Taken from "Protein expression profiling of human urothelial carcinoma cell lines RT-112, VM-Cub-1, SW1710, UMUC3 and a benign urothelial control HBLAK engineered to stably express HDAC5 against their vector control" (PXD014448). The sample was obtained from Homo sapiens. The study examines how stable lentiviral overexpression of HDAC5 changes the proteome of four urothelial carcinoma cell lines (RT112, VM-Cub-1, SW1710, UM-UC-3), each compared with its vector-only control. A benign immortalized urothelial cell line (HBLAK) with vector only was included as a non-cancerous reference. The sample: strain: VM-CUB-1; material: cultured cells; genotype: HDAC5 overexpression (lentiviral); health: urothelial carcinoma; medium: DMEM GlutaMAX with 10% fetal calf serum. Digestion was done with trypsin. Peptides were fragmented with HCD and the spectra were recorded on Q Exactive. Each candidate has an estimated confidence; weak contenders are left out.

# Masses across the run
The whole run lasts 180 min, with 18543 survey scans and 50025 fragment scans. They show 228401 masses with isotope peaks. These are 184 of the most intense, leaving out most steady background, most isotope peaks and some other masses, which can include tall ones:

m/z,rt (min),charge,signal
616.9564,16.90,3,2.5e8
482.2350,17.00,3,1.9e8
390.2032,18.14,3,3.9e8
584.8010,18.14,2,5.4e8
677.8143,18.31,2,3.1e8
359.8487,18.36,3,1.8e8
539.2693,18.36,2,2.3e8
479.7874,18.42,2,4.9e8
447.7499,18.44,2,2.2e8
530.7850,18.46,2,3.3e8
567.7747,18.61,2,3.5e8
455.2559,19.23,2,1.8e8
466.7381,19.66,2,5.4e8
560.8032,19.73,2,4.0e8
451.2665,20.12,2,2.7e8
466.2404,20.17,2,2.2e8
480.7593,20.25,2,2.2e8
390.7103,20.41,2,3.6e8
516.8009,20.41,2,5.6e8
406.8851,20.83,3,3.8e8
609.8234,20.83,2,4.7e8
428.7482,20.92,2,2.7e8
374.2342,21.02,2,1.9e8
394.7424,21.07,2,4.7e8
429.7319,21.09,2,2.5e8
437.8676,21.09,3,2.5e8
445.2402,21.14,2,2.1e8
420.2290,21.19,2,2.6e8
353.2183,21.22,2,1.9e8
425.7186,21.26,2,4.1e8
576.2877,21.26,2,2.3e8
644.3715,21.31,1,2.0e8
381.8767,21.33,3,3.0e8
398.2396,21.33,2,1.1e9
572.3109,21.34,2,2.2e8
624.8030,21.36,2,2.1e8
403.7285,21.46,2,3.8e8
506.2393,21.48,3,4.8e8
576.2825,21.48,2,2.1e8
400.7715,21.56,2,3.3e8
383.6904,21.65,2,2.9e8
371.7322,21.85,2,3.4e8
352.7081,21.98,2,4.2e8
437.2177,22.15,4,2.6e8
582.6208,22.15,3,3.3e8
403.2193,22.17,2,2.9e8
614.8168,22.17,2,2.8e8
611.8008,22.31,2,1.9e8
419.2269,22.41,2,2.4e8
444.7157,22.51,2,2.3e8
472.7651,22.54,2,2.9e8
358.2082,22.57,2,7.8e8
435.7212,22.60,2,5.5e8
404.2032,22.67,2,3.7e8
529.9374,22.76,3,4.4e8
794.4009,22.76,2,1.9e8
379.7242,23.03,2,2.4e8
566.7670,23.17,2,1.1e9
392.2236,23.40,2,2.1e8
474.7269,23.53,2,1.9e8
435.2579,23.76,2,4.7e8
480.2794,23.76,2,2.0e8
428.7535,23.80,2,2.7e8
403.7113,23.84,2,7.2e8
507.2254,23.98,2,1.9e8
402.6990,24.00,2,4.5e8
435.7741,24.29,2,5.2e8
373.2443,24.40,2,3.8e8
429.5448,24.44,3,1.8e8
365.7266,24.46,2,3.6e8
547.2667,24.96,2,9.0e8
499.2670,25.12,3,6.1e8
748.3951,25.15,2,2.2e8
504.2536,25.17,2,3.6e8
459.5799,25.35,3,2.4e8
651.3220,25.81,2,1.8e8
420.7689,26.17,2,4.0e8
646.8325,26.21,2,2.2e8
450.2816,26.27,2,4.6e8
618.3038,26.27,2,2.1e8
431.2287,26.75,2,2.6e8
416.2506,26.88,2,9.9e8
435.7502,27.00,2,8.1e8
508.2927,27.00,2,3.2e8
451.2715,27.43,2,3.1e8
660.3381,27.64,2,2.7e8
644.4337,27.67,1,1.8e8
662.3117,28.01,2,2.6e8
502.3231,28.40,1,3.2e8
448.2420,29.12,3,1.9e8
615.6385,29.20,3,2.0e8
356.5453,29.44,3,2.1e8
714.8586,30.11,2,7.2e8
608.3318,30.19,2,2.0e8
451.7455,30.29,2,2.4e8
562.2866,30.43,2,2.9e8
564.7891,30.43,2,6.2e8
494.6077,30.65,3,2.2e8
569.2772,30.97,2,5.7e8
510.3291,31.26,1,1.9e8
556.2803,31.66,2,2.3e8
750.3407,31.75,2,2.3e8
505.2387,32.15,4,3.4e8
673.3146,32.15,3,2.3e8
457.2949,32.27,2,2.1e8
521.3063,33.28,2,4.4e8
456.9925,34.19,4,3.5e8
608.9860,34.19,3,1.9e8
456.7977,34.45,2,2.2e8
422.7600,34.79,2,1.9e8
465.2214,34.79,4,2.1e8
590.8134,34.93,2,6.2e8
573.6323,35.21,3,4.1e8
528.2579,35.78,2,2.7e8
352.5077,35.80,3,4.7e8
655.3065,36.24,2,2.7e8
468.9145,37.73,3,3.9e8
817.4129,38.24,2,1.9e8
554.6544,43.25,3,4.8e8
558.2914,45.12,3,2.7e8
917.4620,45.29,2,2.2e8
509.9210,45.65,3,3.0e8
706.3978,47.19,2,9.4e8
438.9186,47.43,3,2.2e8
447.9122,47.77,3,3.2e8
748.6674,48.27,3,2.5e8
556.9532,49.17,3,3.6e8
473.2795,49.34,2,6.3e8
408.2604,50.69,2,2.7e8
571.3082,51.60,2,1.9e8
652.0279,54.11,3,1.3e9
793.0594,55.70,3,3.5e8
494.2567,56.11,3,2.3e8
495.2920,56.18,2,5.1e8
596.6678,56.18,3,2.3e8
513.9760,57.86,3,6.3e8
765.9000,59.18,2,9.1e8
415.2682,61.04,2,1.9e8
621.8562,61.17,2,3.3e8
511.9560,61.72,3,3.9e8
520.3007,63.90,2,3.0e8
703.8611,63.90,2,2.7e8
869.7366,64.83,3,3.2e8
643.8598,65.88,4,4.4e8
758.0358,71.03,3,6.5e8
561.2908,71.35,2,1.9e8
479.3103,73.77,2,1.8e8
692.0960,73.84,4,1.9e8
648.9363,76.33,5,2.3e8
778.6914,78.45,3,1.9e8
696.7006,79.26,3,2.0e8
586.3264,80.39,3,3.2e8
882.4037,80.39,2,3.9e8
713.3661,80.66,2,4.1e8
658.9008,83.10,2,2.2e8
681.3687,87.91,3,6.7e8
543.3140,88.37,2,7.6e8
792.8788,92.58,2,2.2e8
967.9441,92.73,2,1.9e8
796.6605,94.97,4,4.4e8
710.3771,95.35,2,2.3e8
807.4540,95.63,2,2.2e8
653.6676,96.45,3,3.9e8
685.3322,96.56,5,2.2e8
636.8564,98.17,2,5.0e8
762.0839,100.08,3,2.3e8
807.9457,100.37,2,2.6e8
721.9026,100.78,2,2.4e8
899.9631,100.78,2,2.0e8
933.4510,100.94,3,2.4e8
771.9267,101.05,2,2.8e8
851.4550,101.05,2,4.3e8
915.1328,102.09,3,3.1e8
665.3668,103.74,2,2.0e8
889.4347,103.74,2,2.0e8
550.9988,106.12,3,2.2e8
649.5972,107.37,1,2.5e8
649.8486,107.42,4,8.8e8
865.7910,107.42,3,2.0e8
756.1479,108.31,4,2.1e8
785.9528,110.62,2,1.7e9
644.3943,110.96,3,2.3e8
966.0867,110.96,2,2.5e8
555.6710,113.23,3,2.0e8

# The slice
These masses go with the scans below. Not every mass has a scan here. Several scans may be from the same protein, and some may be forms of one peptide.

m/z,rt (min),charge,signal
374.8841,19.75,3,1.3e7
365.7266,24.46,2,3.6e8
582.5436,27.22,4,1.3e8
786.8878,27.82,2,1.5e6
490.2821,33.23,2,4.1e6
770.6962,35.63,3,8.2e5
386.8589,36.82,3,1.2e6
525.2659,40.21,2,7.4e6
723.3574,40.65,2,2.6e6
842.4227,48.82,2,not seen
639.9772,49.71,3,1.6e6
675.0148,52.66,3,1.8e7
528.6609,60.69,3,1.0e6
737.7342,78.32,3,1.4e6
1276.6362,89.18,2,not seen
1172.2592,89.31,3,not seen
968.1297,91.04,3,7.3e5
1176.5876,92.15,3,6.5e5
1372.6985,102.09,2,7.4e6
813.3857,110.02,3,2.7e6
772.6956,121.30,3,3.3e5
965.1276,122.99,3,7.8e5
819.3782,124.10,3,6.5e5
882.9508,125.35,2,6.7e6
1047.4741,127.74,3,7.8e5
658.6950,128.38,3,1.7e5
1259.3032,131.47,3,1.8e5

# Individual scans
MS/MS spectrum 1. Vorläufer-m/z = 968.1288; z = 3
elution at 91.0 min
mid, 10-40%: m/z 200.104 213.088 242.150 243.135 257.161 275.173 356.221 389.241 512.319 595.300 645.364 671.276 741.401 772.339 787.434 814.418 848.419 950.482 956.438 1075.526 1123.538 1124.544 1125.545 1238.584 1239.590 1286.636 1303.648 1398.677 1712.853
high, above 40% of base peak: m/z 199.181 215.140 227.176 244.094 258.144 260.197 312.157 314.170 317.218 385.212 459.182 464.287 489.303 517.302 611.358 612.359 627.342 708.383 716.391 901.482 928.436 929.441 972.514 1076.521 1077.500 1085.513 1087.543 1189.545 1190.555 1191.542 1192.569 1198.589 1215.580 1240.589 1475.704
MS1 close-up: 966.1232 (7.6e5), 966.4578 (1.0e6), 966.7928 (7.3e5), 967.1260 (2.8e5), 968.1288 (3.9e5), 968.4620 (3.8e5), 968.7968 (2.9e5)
Rank 1: ALEALEPM[+57.0215]YDPDTLAQDANAAQQELK (confidence 0.20); else ALEALEPMYD[+57.0215]PDTLAQDANAAQQELK (confidence 0.10); else something unlisted (confidence 0.70)
Protein: General transcription factor 3C polypeptide 3 (GTF3C3, Q9Y5Q9), if the peptide is right
Interpreted peaks, taking the likeliest candidate: 260.197 [y2], 314.170 [b3], 385.212 [b4], 389.241 [y3], 517.302 [y4], 627.342 [b6], 645.364 [y5], 716.391 [y6], 787.434 [y7], 848.419 [y16-NH3 2+], 901.482 [y8], 972.514 [y9], 1075.526 [b9], 1087.543 [y10], 1190.555 [b10], 1198.589 [y11-NH3], 1215.580 [y11], 1286.636 [y12], 1712.853 [y16]

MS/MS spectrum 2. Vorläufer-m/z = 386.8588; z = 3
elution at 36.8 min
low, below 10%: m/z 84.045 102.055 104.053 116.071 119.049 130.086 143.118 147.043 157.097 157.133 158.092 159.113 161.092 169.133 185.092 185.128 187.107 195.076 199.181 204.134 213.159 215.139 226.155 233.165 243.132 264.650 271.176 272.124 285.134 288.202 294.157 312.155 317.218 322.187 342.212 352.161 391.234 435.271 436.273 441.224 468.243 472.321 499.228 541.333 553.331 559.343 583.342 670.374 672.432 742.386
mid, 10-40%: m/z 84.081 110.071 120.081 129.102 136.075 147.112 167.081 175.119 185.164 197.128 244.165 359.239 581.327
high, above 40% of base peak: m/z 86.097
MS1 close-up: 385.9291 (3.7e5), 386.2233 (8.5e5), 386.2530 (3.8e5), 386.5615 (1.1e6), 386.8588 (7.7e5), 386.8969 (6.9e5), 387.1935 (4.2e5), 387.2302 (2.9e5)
Rank 1: EMGVDVHFPK (confidence 0.90)
Protein: Neuroblast differentiation-associated protein AHNAK (AHNAK, Q09666)
Interpreted peaks: 84.045 [immonium E-H2O], 84.081 [immonium K-NH3], 102.055 [a1], 104.053 [immonium M], 110.071 [immonium H], 120.081 [immonium F], 129.102 [y1-H2O], 130.086 [y1-NH3], 147.112 [y1], 226.155 [y2-H2O], 244.165 [y2], 264.650 [y4 2+], 391.234 [y3], 441.224 [y8-NH3 2+], 742.386 [y6]

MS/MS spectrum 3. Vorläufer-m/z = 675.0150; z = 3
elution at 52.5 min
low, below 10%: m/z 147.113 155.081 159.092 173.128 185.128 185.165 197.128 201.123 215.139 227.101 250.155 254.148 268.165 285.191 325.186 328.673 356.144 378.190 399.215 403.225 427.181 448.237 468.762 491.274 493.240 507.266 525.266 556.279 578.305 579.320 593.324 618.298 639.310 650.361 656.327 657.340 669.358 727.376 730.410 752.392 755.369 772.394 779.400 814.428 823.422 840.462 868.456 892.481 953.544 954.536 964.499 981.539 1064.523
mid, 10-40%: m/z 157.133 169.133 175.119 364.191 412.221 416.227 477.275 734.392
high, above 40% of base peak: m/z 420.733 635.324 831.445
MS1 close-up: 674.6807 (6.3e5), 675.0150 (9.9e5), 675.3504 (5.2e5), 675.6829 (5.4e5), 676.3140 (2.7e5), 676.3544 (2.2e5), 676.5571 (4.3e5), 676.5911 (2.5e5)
Rank 1: [+57.0215]-QLDAQQTQLRIDSFFR (confidence 0.25); else QLDAQQTQLRID[+57.0215]SFFR (confidence 0.05); else something unlisted (confidence 0.70)
Protein: DNA excision repair protein ERCC-5 (ERCC5, P28715), if the peptide is right
Interpreted peaks, taking the likeliest candidate: 175.119 [y1], 556.279 [y4], 734.392 [b12 2+]

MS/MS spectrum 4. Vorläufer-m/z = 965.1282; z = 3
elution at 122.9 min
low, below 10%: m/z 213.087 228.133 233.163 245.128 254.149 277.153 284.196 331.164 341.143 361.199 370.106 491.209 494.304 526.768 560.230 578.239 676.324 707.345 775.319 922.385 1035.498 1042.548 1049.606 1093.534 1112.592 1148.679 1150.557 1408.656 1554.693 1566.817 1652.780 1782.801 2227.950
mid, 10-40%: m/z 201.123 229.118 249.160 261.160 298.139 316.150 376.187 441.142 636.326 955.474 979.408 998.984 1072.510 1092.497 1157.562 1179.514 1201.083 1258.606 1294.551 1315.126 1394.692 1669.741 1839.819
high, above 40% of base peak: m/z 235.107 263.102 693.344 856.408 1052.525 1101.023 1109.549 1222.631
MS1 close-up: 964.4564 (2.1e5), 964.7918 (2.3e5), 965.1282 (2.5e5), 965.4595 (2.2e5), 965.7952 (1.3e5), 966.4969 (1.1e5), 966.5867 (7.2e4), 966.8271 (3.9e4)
Rank 1: DFLDSLGFSTREEGDLGPVYGFQWR with an M+2 precursor (confidence 0.99)
Protein: Thymidylate synthase (TYMS, P04818)
Interpreted peaks: 201.123 [internal SL], 229.118 [internal LD], 233.163 [internal FL-CO], 235.107 [a2], 245.128 [y3 2+], 254.149 [internal GPV], 261.160 [internal FL], 263.102 [b2], 298.139 [internal LDS-H2O], 316.150 [internal LDS], 361.199 [y2], 376.187 [b3], 491.209 [b4], 526.768 [y8 2+], 560.230 [b5-H2O], 578.239 [b5], 636.326 [y4], 676.324 [y5-NH3], 693.344 [y5], 856.408 [y6], 955.474 [y7], 998.984 [y17 2+], 1035.498 [y8-NH3], 1052.525 [y8], 1072.510 [y18 2+], 1092.497 [y19-NH3 2+], 1101.023 [y19 2+], 1109.549 [y9], 1157.562 [y20 2+], 1201.083 [y21 2+], 1222.631 [y10], 1258.606 [y22 2+], 1315.126 [y23 2+], 1394.692 [y12], 1554.693 [b14], 1652.780 [y14], 1669.741 [b15], 1782.801 [b16], 1839.819 [b17]

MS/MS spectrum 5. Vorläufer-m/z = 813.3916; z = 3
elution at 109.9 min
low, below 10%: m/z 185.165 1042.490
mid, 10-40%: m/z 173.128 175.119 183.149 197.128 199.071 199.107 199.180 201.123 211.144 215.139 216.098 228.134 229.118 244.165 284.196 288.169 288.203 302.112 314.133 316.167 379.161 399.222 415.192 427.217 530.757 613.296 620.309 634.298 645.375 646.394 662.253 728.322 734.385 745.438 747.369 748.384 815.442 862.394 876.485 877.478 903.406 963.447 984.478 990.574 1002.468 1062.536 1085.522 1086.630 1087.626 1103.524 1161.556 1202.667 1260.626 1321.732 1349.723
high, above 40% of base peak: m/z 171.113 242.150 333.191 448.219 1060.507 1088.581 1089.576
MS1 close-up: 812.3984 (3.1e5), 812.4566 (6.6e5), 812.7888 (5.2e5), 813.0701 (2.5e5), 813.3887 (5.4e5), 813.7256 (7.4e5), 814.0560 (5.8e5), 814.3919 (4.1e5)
Rank 1: GILQYDM[+57.0215]WNVTPTDLWDWK (confidence 0.15); else GILQYD[+57.0215]MWNVTPTDLWDWK (confidence 0.10); else [+57.0215]-GILQYDMWNVTPTDLWDWK (confidence 0.05); else something unlisted (confidence 0.70)
Protein: Ribonucleoside-diphosphate reductase large subunit (RRM1, P23921), if the peptide is right
Interpreted peaks, taking the likeliest candidate: 171.113 [b2], 216.098 [y3-NH3 2+], 284.196 [b3], 314.133 [internal PTD], 316.167 [y2-NH3], 333.191 [y2], 399.222 [internal VTPT], 427.217 [internal PTDL], 448.219 [y3], 530.757 [y8 2+], 613.296 [internal PTDLW], 634.298 [y4], 728.322 [internal PTDLWD], 963.447 [y7], 1042.490 [y8-H2O], 1060.507 [y8], 1161.556 [y9], 1260.626 [y10]

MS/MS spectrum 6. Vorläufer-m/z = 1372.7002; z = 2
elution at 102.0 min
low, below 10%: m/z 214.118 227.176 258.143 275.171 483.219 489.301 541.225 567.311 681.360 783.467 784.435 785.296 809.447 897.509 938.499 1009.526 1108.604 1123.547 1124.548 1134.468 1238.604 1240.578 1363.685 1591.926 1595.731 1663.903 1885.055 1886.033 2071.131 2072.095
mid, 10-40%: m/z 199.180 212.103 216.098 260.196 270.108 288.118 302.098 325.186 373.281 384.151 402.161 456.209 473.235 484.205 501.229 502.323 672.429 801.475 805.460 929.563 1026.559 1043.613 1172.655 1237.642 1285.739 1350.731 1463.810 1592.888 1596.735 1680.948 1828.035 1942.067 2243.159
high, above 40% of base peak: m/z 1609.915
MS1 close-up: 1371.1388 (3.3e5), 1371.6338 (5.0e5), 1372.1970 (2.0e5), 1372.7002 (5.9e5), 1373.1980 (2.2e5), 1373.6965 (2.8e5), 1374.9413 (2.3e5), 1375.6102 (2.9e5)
Rank 1: no confident match

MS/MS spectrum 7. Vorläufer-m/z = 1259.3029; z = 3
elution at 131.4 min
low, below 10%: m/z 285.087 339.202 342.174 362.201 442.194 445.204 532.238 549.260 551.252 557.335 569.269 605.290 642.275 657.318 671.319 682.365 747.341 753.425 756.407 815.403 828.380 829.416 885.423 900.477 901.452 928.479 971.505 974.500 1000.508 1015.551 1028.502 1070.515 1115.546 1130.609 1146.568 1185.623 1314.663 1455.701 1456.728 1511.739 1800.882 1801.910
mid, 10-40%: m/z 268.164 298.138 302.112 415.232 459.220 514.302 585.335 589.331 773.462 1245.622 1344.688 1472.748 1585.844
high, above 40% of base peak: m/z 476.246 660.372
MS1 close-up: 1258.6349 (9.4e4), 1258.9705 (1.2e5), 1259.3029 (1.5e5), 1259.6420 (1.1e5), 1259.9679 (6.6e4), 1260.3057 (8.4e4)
Rank 1: WDIPGIFVASVEAGSPAEFSQLQVDDEIIAINNTK with an M+2 precursor (confidence 0.90); else WDIPGIFVASVEAGSPAEFSQ[+0.9840]LQVDDEIIAINNTK with an M+1 precursor (confidence 0.10)
Protein: LIM domain only protein 7 (LMO7, Q8WWI1)
Interpreted peaks, taking the likeliest candidate: 268.164 [internal IPG], 298.138 [internal PAE], 302.112 [b2], 342.174 [internal INN], 362.201 [y3], 415.232 [internal PGIF], 445.204 [internal PAEF], 459.220 [y4-NH3], 476.246 [y4], 514.302 [internal PGIFV], 532.238 [internal PAEFS], 551.252 [b5-H2O], 569.269 [b5], 585.335 [internal PGIFVA], 589.331 [y5], 660.372 [y6], 682.365 [b6], 773.462 [y7], 829.416 [b7], 928.479 [b8], 974.500 [y17 2+], 1130.609 [y10], 1185.623 [b11], 1245.622 [y11], 1314.663 [b12], 1344.688 [y12], 1472.748 [y13], 1511.739 [b15-H2O], 1585.844 [y14]

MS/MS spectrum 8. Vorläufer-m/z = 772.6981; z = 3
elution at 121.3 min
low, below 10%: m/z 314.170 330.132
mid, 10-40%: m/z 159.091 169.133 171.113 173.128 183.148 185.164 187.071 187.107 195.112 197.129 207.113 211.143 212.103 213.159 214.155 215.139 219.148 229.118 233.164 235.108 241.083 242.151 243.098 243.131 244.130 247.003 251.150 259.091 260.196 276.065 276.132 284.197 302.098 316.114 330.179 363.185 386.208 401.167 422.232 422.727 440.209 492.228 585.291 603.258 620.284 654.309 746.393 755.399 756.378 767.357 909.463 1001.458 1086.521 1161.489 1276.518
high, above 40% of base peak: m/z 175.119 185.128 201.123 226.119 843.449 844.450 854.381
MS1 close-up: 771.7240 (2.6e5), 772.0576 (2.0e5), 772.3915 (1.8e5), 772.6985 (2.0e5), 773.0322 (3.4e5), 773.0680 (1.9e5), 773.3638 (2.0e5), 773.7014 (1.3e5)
Rank 1: ALADDVVGSVLDC[+57.0215]FSFQETDK (confidence 0.99)
Protein: Tubulin-specific chaperone D (TBCD, Q9BTW9)
Interpreted peaks: 185.128 [b2], 244.130 [y2-H2O], 302.098 [internal ADD], 314.170 [internal DVV], 330.132 [internal DDV], 363.185 [y3], 401.167 [internal ADDV], 492.228 [y4], 585.291 [b6], 603.258 [y5-NH3], 620.284 [y5], 767.357 [y6], 854.381 [y7], 909.463 [b10-H2O], 1001.458 [y8], 1161.489 [y9], 1276.518 [y10]

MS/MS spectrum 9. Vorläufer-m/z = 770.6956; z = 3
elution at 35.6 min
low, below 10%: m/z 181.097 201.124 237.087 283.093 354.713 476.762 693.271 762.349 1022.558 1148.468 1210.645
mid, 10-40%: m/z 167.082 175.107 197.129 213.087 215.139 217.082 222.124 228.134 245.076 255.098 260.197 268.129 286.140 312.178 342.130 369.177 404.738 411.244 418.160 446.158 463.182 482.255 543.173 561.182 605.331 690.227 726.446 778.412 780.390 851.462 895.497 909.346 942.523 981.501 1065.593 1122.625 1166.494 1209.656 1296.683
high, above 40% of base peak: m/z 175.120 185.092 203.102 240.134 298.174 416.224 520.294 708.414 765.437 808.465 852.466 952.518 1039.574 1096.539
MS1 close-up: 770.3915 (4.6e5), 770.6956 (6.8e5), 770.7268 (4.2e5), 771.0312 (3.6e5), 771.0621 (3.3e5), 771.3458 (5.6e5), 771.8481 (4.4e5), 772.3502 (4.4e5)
Rank 1: unassigned

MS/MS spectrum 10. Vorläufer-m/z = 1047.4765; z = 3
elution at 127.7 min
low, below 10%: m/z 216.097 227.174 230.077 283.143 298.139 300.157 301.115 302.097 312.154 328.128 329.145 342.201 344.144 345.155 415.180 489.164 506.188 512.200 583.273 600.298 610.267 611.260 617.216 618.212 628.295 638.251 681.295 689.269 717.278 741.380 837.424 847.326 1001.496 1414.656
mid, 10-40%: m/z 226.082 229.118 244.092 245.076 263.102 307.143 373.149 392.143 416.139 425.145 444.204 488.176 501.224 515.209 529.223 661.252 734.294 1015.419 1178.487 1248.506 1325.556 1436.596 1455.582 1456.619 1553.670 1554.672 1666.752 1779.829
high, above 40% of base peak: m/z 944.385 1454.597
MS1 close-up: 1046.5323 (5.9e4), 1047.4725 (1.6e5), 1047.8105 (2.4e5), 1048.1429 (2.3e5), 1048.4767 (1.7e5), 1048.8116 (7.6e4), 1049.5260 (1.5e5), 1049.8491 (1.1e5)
Rank 1: ENFDEVVNDADIILVEFYAPWC[+57.0215]GHC[+57.0215]K (confidence 0.99)
Protein: Protein disulfide-isomerase A4 (PDIA4, P13667)
Interpreted peaks: 216.097 [a2], 226.082 [b2-H2O], 227.174 [internal II], 229.118 [internal EV], 230.077 [internal ND], 244.092 [b2], 245.076 [internal DE], 263.102 [internal FD], 300.157 [internal ADI], 301.115 [internal NDA], 302.097 [internal DAD], 307.143 [y2], 329.145 [internal VND], 342.201 [internal DII], 344.144 [internal DEV], 373.149 [b3-H2O], 392.143 [internal FDE], 415.180 [internal DADI], 416.139 [internal NDAD], 444.204 [y3], 488.176 [b4-H2O], 489.164 [b4-NH3], 501.224 [y4], 506.188 [b4], 515.209 [internal APWC[+57.0215]], 617.216 [b5-H2O], 618.212 [b5-NH3], 638.251 [internal PWC[+57.0215]GH], 661.252 [y5], 717.278 [b6-NH3], 734.294 [b6], 847.326 [y6], 944.385 [y7], 1015.419 [y8], 1178.487 [y9], 1248.506 [b11], 1325.556 [y10], 1436.596 [y11-H2O], 1454.597 [y11], 1553.670 [y12], 1554.672 [y12 M+1], 1666.752 [y13], 1779.829 [y14]

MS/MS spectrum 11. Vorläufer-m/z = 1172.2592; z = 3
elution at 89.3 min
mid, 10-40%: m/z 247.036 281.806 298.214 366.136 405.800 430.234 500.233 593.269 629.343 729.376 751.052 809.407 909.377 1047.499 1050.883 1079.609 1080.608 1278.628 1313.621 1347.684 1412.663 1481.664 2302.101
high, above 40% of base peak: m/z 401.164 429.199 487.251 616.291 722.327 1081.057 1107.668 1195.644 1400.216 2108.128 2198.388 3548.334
Rank 1: GEVDVDVPKLEGDLKGPHVDVSGPDIDIEGPEGK with an M+3 precursor (confidence 0.60); else something unlisted (confidence 0.40)
Protein: Neuroblast differentiation-associated protein AHNAK (AHNAK, Q09666), if the peptide is right
Interpreted peaks: 401.164 [b4], 429.199 [internal VDVD], 430.234 [y4], 487.251 [y5], 500.233 [b5], 616.291 [y6], 729.376 [y7], 1278.628 [y25-NH3 2+], 1313.621 [y13], 1412.663 [y14]

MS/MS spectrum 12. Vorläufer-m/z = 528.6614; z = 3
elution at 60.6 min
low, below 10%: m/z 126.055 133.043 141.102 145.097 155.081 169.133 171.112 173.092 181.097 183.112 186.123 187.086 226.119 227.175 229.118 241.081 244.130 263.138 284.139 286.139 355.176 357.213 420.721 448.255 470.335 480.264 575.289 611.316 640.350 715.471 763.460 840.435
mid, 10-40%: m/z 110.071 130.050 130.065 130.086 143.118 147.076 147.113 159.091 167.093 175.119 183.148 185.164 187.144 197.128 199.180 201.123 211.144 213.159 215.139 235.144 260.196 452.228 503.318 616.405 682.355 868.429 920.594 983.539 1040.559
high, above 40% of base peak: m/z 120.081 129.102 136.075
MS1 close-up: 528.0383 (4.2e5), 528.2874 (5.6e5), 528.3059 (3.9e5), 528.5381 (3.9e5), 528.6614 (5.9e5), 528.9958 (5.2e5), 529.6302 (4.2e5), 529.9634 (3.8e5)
Rank 1: IVPPWAPPKQPILK (confidence 0.90)
Protein: Large ribosomal subunit protein mL45 (MRPL45, Q9BRJ2)
Interpreted peaks: 129.102 [y1-H2O], 130.086 [y1-NH3], 147.113 [y1], 159.091 [immonium W], 185.164 [a2], 187.144 [y3 2+], 213.159 [b2], 260.196 [y2], 470.335 [y4], 920.594 [y8]

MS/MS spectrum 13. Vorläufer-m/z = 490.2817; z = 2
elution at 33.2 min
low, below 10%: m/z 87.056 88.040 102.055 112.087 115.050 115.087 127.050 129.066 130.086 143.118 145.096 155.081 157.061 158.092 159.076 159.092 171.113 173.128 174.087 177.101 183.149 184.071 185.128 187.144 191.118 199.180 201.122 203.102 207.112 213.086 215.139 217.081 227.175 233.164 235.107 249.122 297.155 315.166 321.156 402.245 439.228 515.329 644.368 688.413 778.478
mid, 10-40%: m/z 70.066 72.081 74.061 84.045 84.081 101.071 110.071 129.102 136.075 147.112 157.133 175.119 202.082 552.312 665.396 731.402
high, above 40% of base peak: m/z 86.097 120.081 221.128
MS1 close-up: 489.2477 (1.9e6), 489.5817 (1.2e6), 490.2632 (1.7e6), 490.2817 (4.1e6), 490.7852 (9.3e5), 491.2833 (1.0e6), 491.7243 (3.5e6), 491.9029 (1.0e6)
Rank 1: NSIILTYR (confidence 0.99)
Protein: Cleavage and polyadenylation specificity factor subunit 2 (CPSF2, Q9P2I0)
Interpreted peaks: 74.061 [immonium T], 86.097 [immonium L/I], 87.056 [a1], 112.087 [immonium R-NH3], 136.075 [immonium Y], 158.092 [y1-NH3], 174.087 [a2], 175.119 [y1], 184.071 [b2-H2O], 202.082 [b2], 297.155 [b3-H2O], 315.166 [b3], 321.156 [y2-NH3], 439.228 [y3], 552.312 [y4], 665.396 [y5], 778.478 [y6]

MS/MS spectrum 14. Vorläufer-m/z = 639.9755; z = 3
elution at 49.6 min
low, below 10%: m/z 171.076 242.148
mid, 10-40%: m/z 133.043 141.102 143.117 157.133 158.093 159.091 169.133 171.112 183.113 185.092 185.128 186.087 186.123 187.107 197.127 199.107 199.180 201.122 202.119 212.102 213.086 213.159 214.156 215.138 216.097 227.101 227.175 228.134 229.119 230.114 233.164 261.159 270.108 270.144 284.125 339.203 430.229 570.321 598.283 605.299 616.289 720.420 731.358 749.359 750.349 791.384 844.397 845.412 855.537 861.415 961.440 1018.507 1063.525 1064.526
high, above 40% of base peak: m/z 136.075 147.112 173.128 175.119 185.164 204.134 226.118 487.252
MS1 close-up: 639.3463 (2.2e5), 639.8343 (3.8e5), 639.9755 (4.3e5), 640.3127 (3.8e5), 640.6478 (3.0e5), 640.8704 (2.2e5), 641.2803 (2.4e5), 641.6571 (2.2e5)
Rank 1: GPHVDVSGPDIDIEGPEGK (confidence 0.99)
Protein: Neuroblast differentiation-associated protein AHNAK (AHNAK, Q09666)
Interpreted peaks: 147.112 [y1], 186.123 [y2-H2O], 187.107 [y2-NH3], 204.134 [y2], 270.108 [internal GPD], 284.125 [internal EGP], 430.229 [y4], 487.252 [y5], 598.283 [y6-H2O], 605.299 [b6], 616.289 [y6], 731.358 [b8-H2O], 749.359 [b8], 844.397 [y8], 961.440 [b10]

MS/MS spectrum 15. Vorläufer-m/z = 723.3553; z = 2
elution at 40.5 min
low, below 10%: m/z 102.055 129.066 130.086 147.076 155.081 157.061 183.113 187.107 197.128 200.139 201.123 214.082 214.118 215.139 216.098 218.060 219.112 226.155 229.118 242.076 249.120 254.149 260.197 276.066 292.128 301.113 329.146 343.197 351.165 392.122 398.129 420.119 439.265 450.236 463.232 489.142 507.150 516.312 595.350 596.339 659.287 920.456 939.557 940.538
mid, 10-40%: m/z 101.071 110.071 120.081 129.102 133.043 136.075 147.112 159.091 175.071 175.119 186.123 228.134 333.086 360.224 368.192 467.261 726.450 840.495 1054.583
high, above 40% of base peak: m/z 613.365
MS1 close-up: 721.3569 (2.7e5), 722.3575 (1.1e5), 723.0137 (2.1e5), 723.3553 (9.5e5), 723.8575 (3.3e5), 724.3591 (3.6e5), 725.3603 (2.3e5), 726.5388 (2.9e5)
Rank 1: SSGC[+57.0215]DVNLPGVNVK (confidence 0.99)
Protein: Neuroblast differentiation-associated protein AHNAK (AHNAK, Q09666)
Interpreted peaks: 129.102 [y1-H2O], 130.086 [y1-NH3], 133.043 [immonium C(cam)], 147.076 [a2], 147.112 [y1], 155.081 [internal PG], 157.061 [b2-H2O], 175.071 [b2], 186.123 [internal VN-CO], 200.139 [internal NL-CO], 214.082 [b3-H2O], 214.118 [internal VN], 218.060 [internal GC[+57.0215]], 228.134 [internal NL], 254.149 [internal PGV], 276.066 [internal C[+57.0215]D], 329.146 [internal DVN], 333.086 [internal GC[+57.0215]D], 343.197 [y3-NH3], 360.224 [y3], 368.192 [internal PGVN], 392.122 [b4], 420.119 [internal SGC[+57.0215]D], 467.261 [internal PGVNV], 489.142 [b5-H2O], 507.150 [b5], 516.312 [y5], 596.339 [y6-NH3], 613.365 [y6], 726.450 [y7], 840.495 [y8], 939.557 [y9], 1054.583 [y10]

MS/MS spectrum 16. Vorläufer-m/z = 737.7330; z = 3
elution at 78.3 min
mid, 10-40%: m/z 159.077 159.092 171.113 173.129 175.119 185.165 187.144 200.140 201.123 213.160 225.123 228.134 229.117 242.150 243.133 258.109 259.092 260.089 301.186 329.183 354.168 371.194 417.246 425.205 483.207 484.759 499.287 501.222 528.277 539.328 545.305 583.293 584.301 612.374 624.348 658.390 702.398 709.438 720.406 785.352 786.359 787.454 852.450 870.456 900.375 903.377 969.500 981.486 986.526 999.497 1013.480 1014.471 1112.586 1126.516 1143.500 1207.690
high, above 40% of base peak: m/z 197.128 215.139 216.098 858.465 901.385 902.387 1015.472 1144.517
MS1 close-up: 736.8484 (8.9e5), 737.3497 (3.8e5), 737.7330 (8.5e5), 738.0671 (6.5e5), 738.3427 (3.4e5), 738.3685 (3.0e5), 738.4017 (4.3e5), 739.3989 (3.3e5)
Rank 1: EIEELKQELIQAEIQNGVK (confidence 0.99)
Protein: Aminoacyl tRNA synthase complex-interacting multifunctional protein 1 (AIMP1, Q12904)
Interpreted peaks: 215.139 [a2], 225.123 [b2-H2O], 243.133 [b2], 354.168 [b3-H2O], 371.194 [internal QEL], 417.246 [y4], 483.207 [b4-H2O], 484.759 [y9-H2O 2+], 499.287 [internal ELKQ], 501.222 [b4], 528.277 [y5-NH3], 545.305 [y5], 658.390 [y6], 852.450 [b7-H2O], 858.465 [y8], 870.456 [b7], 969.500 [y9-NH3], 981.486 [b8-H2O], 986.526 [y9], 999.497 [b8], 1112.586 [b9]

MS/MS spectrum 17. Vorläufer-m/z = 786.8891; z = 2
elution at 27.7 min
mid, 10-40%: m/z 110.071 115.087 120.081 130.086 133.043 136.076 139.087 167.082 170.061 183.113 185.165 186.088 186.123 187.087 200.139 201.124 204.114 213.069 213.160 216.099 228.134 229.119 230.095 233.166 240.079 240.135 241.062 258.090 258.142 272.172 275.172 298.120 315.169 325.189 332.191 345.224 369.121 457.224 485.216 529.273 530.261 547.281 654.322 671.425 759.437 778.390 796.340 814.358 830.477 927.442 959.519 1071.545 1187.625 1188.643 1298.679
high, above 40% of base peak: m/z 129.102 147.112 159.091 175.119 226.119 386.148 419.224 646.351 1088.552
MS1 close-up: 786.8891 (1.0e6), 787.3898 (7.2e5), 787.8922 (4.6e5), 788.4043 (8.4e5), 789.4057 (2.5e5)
Rank 1: C[+57.0215]PQVEEAIVQSGQK (confidence 0.99)
Protein: Guanine nucleotide-binding protein-like 3 (GNL3, Q9BVP2)
Interpreted peaks: 129.102 [y1-H2O], 130.086 [y1-NH3], 133.043 [a1], 147.112 [y1], 185.165 [internal IV-CO], 186.088 [internal GQ], 200.139 [internal QV-CO], 201.124 [internal VE-CO], 213.160 [internal IV], 216.099 [internal QS], 226.119 [internal PQ], 228.134 [internal QV], 229.119 [internal VE], 230.095 [a2], 240.079 [b2-H2O], 258.090 [b2], 258.142 [y2-NH3], 275.172 [y2], 315.169 [y3-NH3], 325.189 [internal PQV], 332.191 [y3], 369.121 [b3-NH3], 386.148 [b3], 419.224 [y4], 457.224 [a4], 485.216 [b4], 529.273 [y5-H2O], 530.261 [y5-NH3], 547.281 [y5], 646.351 [y6], 759.437 [y7], 830.477 [y8], 959.519 [y9], 1088.552 [y10], 1187.625 [y11]

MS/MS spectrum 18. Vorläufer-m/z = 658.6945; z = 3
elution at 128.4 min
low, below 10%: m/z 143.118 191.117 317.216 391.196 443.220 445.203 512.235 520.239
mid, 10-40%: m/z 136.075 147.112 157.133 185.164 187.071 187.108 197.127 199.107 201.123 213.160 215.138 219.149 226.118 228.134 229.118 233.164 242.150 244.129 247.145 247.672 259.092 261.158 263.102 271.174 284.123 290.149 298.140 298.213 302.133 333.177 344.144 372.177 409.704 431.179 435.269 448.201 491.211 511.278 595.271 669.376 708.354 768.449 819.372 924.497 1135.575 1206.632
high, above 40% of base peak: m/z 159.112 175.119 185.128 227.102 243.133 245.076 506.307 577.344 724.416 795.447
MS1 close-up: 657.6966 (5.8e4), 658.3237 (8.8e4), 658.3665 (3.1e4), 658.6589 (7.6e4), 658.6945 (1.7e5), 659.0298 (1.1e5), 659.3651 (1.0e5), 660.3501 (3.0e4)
Rank 1: LALEELVAGGPEAFAAFLR (confidence 0.99)
Protein: Protein FAM83D (FAM83D, Q9H4H8)
Interpreted peaks: 157.133 [a2], 175.119 [y1], 185.128 [b2], 228.134 [internal VAG], 271.174 [y2-NH3], 284.123 [internal GPE], 290.149 [internal AFA], 298.140 [internal PEA], 298.213 [b3], 372.177 [internal LEE], 435.269 [y3], 506.307 [y4], 511.278 [y9 2+], 577.344 [y5], 669.376 [b6], 724.416 [y6], 768.449 [b7], 795.447 [y7], 924.497 [y8], 1135.575 [y11], 1206.632 [y12]

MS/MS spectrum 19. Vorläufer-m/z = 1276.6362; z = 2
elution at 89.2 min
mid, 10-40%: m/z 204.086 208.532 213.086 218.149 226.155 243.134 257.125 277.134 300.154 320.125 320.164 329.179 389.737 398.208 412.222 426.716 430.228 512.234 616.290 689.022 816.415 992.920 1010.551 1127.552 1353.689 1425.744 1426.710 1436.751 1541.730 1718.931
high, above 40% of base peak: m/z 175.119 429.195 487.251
Rank 1: ADIEISGPKVDIDAPDVSIEGPDAK with an M+1 precursor (confidence 0.90)
Protein: Neuroblast differentiation-associated protein AHNAK (AHNAK, Q09666)
Interpreted peaks: 213.086 [internal PD], 218.149 [y2], 226.155 [internal PK], 243.134 [internal IE], 300.154 [b3], 412.222 [y4-H2O], 429.195 [b4], 430.228 [y4], 487.251 [y5], 616.290 [y6], 816.415 [y8], 1010.551 [b10], 1127.552 [y11], 1353.689 [b13], 1426.710 [y14], 1541.730 [y15]

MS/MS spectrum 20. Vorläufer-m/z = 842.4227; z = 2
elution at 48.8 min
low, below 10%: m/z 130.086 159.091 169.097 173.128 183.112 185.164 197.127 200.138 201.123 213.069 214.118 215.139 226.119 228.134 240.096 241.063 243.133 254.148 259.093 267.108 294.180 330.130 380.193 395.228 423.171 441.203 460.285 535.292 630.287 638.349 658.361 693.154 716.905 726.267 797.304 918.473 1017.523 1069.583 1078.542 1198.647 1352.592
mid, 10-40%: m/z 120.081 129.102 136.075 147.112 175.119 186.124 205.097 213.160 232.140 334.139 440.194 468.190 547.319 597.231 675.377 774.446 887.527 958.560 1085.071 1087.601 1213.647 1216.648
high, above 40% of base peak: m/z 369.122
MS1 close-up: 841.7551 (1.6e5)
Rank 1: C[+39.9949]PQVEEAIVQSGQKK (confidence 0.75); else something unlisted (confidence 0.25)
Protein: Guanine nucleotide-binding protein-like 3 (GNL3, Q9BVP2), if the peptide is right
Interpreted peaks: 129.102 [y1-H2O], 130.086 [y1-NH3], 147.112 [y1], 185.164 [internal IV-CO], 200.138 [internal QV-CO], 213.069 [a2], 213.160 [internal IV], 226.119 [internal PQ], 228.134 [internal QV], 241.063 [b2], 259.093 [internal EE], 330.130 [internal EEA], 369.122 [b3], 440.194 [a4], 460.285 [y4], 468.190 [b4], 547.319 [y5], 597.231 [b5], 658.361 [y12 2+], 675.377 [y6], 726.267 [b6], 774.446 [y7], 797.304 [b7], 887.527 [y8], 958.560 [y9], 1069.583 [y10-H2O], 1087.601 [y10], 1198.647 [y11-H2O], 1216.648 [y11]

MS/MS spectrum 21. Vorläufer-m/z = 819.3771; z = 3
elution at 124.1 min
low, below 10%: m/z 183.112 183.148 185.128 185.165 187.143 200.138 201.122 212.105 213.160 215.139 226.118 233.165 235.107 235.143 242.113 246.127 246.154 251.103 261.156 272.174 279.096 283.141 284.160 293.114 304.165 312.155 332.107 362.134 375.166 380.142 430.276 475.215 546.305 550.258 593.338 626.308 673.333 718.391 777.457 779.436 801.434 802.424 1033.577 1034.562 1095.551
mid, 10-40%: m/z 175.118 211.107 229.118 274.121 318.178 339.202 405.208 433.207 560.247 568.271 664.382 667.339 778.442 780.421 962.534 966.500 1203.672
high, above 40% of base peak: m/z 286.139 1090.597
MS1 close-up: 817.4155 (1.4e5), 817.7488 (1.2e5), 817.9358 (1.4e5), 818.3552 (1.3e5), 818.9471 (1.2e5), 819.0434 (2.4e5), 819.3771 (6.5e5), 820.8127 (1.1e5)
Rank 1: YDTLC[+57.0215]ISDEVYEWLVYSGNK with an M+2 precursor (confidence 0.99)
Protein: Kynurenine--oxoglutarate transaminase 3 (KYAT3, Q6YP21)
Interpreted peaks: 251.103 [a2], 261.156 [y2], 279.096 [b2], 318.178 [y3], 332.107 [internal SDE], 362.134 [b3-H2O], 375.166 [internal TLC[+57.0215]], 380.142 [b3], 405.208 [y4], 475.215 [b4-H2O], 550.258 [y5-H2O], 568.271 [y5], 667.339 [y6], 780.421 [y7], 966.500 [y8], 1095.551 [y9]

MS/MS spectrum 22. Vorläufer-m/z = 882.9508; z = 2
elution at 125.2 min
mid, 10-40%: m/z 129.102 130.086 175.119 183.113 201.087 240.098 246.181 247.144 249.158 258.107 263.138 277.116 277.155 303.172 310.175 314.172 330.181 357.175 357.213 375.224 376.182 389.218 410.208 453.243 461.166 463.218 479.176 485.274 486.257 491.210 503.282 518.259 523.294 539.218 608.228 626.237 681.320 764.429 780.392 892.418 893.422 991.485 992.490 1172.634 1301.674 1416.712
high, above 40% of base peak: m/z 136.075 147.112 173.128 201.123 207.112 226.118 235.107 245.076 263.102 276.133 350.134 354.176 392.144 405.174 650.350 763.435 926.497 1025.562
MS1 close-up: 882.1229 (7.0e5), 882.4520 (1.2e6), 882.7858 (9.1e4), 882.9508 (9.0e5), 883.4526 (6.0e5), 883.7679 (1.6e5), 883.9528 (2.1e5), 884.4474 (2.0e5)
Rank 1: ISFDEFVYIFQEVK with an M+1 precursor (confidence 0.90)
Protein: Plastin-3 (PLS3, P13797)
Interpreted peaks: 129.102 [y1-H2O], 130.086 [y1-NH3], 136.075 [immonium Y], 147.112 [y1], 173.128 [a2], 183.113 [b2-H2O], 201.123 [b2], 207.112 [internal SF-CO], 235.107 [internal SF], 240.098 [internal QE-H2O], 245.076 [internal DE], 246.181 [y2], 247.144 [internal FV], 249.158 [internal YI-CO], 258.107 [internal QE], 263.102 [internal FD], 263.138 [internal VY], 276.133 [internal FQ], 277.116 [internal EF], 277.155 [internal YI], 330.181 [b3-H2O], 350.134 [internal SFD], 357.175 [internal QEV], 357.213 [y3-H2O], 375.224 [y3], 389.218 [internal IFQ], 392.144 [internal FDE], 405.174 [internal FQE], 410.208 [internal FVY], 463.218 [b4], 479.176 [internal SFDE], 485.274 [y4-H2O], 486.257 [y4-NH3], 491.210 [internal DEFV], 503.282 [y4], 518.259 [internal IFQE], 523.294 [internal FVYI], 650.350 [y5], 763.435 [y6], 926.497 [y7], 1025.562 [y8], 1172.634 [y9], 1301.674 [y10], 1416.712 [y11]

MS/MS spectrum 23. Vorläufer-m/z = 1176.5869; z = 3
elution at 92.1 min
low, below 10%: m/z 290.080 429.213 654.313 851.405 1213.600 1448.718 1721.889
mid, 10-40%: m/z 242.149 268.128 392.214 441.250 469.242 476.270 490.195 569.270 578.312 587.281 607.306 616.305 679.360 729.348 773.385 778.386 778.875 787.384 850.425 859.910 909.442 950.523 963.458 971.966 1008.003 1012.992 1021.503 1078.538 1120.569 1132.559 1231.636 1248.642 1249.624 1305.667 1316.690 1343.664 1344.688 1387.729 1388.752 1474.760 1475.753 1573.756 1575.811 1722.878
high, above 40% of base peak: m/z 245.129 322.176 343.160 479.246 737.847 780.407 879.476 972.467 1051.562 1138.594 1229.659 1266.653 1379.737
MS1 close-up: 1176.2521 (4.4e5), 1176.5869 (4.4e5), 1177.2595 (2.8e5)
Rank 1: unassigned

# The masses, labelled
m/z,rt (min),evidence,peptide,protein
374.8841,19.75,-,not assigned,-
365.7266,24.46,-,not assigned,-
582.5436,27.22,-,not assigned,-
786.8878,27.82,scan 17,C[+57.0215]PQVEEAIVQSGQK,GNL3
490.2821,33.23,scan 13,NSIILTYR,CPSF2
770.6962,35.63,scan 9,not assigned,-
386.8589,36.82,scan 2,EMGVDVHFPK,AHNAK
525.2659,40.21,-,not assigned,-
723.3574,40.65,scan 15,SSGC[+57.0215]DVNLPGVNVK,AHNAK
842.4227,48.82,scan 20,C[+39.9949]PQVEEAIVQSGQKK (uncertain),"GNL3, if the peptide is right"
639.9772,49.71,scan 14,GPHVDVSGPDIDIEGPEGK,AHNAK
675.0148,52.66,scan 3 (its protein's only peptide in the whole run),[+57.0215]-QLDAQQTQLRIDSFFR (only a guess),"ERCC5, if the peptide is right (rests on one peptide)"
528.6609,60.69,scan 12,IVPPWAPPKQPILK,MRPL45
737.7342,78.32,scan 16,EIEELKQELIQAEIQNGVK,AIMP1
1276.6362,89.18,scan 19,ADIEISGPKVDIDAPDVSIEGPDAK with an M+1 precursor,AHNAK
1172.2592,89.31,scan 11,GEVDVDVPKLEGDLKGPHVDVSGPDIDIEGPEGK with an M+3 precursor (uncertain),"AHNAK, if the peptide is right"
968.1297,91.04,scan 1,ALEALEPM[+57.0215]YDPDTLAQDANAAQQELK (only a guess),"GTF3C3, if the peptide is right"
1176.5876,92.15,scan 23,not assigned,-
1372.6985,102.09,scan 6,not assigned,-
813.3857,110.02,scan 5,GILQYDM[+57.0215]WNVTPTDLWDWK (only a guess),"RRM1, if the peptide is right"
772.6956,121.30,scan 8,ALADDVVGSVLDC[+57.0215]FSFQETDK,TBCD
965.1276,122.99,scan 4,DFLDSLGFSTREEGDLGPVYGFQWR with an M+2 precursor,TYMS
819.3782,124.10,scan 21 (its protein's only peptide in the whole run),YDTLC[+57.0215]ISDEVYEWLVYSGNK with an M+2 precursor,KYAT3 (rests on one peptide)
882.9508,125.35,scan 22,ISFDEFVYIFQEVK with an M+1 precursor,PLS3
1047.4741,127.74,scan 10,ENFDEVVNDADIILVEFYAPWC[+57.0215]GHC[+57.0215]K,PDIA4
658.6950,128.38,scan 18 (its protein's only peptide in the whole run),LALEELVAGGPEAFAAFLR,FAM83D (rests on one peptide)
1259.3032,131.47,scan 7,WDIPGIFVASVEAGSPAEFSQLQVDDEIIAINNTK with an M+2 precursor,LMO7

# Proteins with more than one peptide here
- Scans 2, 14, 15 and 19: 4 peptides of Neuroblast differentiation-associated protein AHNAK (AHNAK, Q09666). These scans cover residues 2417-2435, 4343-4367, 5499-5512 and 5677-5686 of its 5890 residues. Scan 11 may belong here too.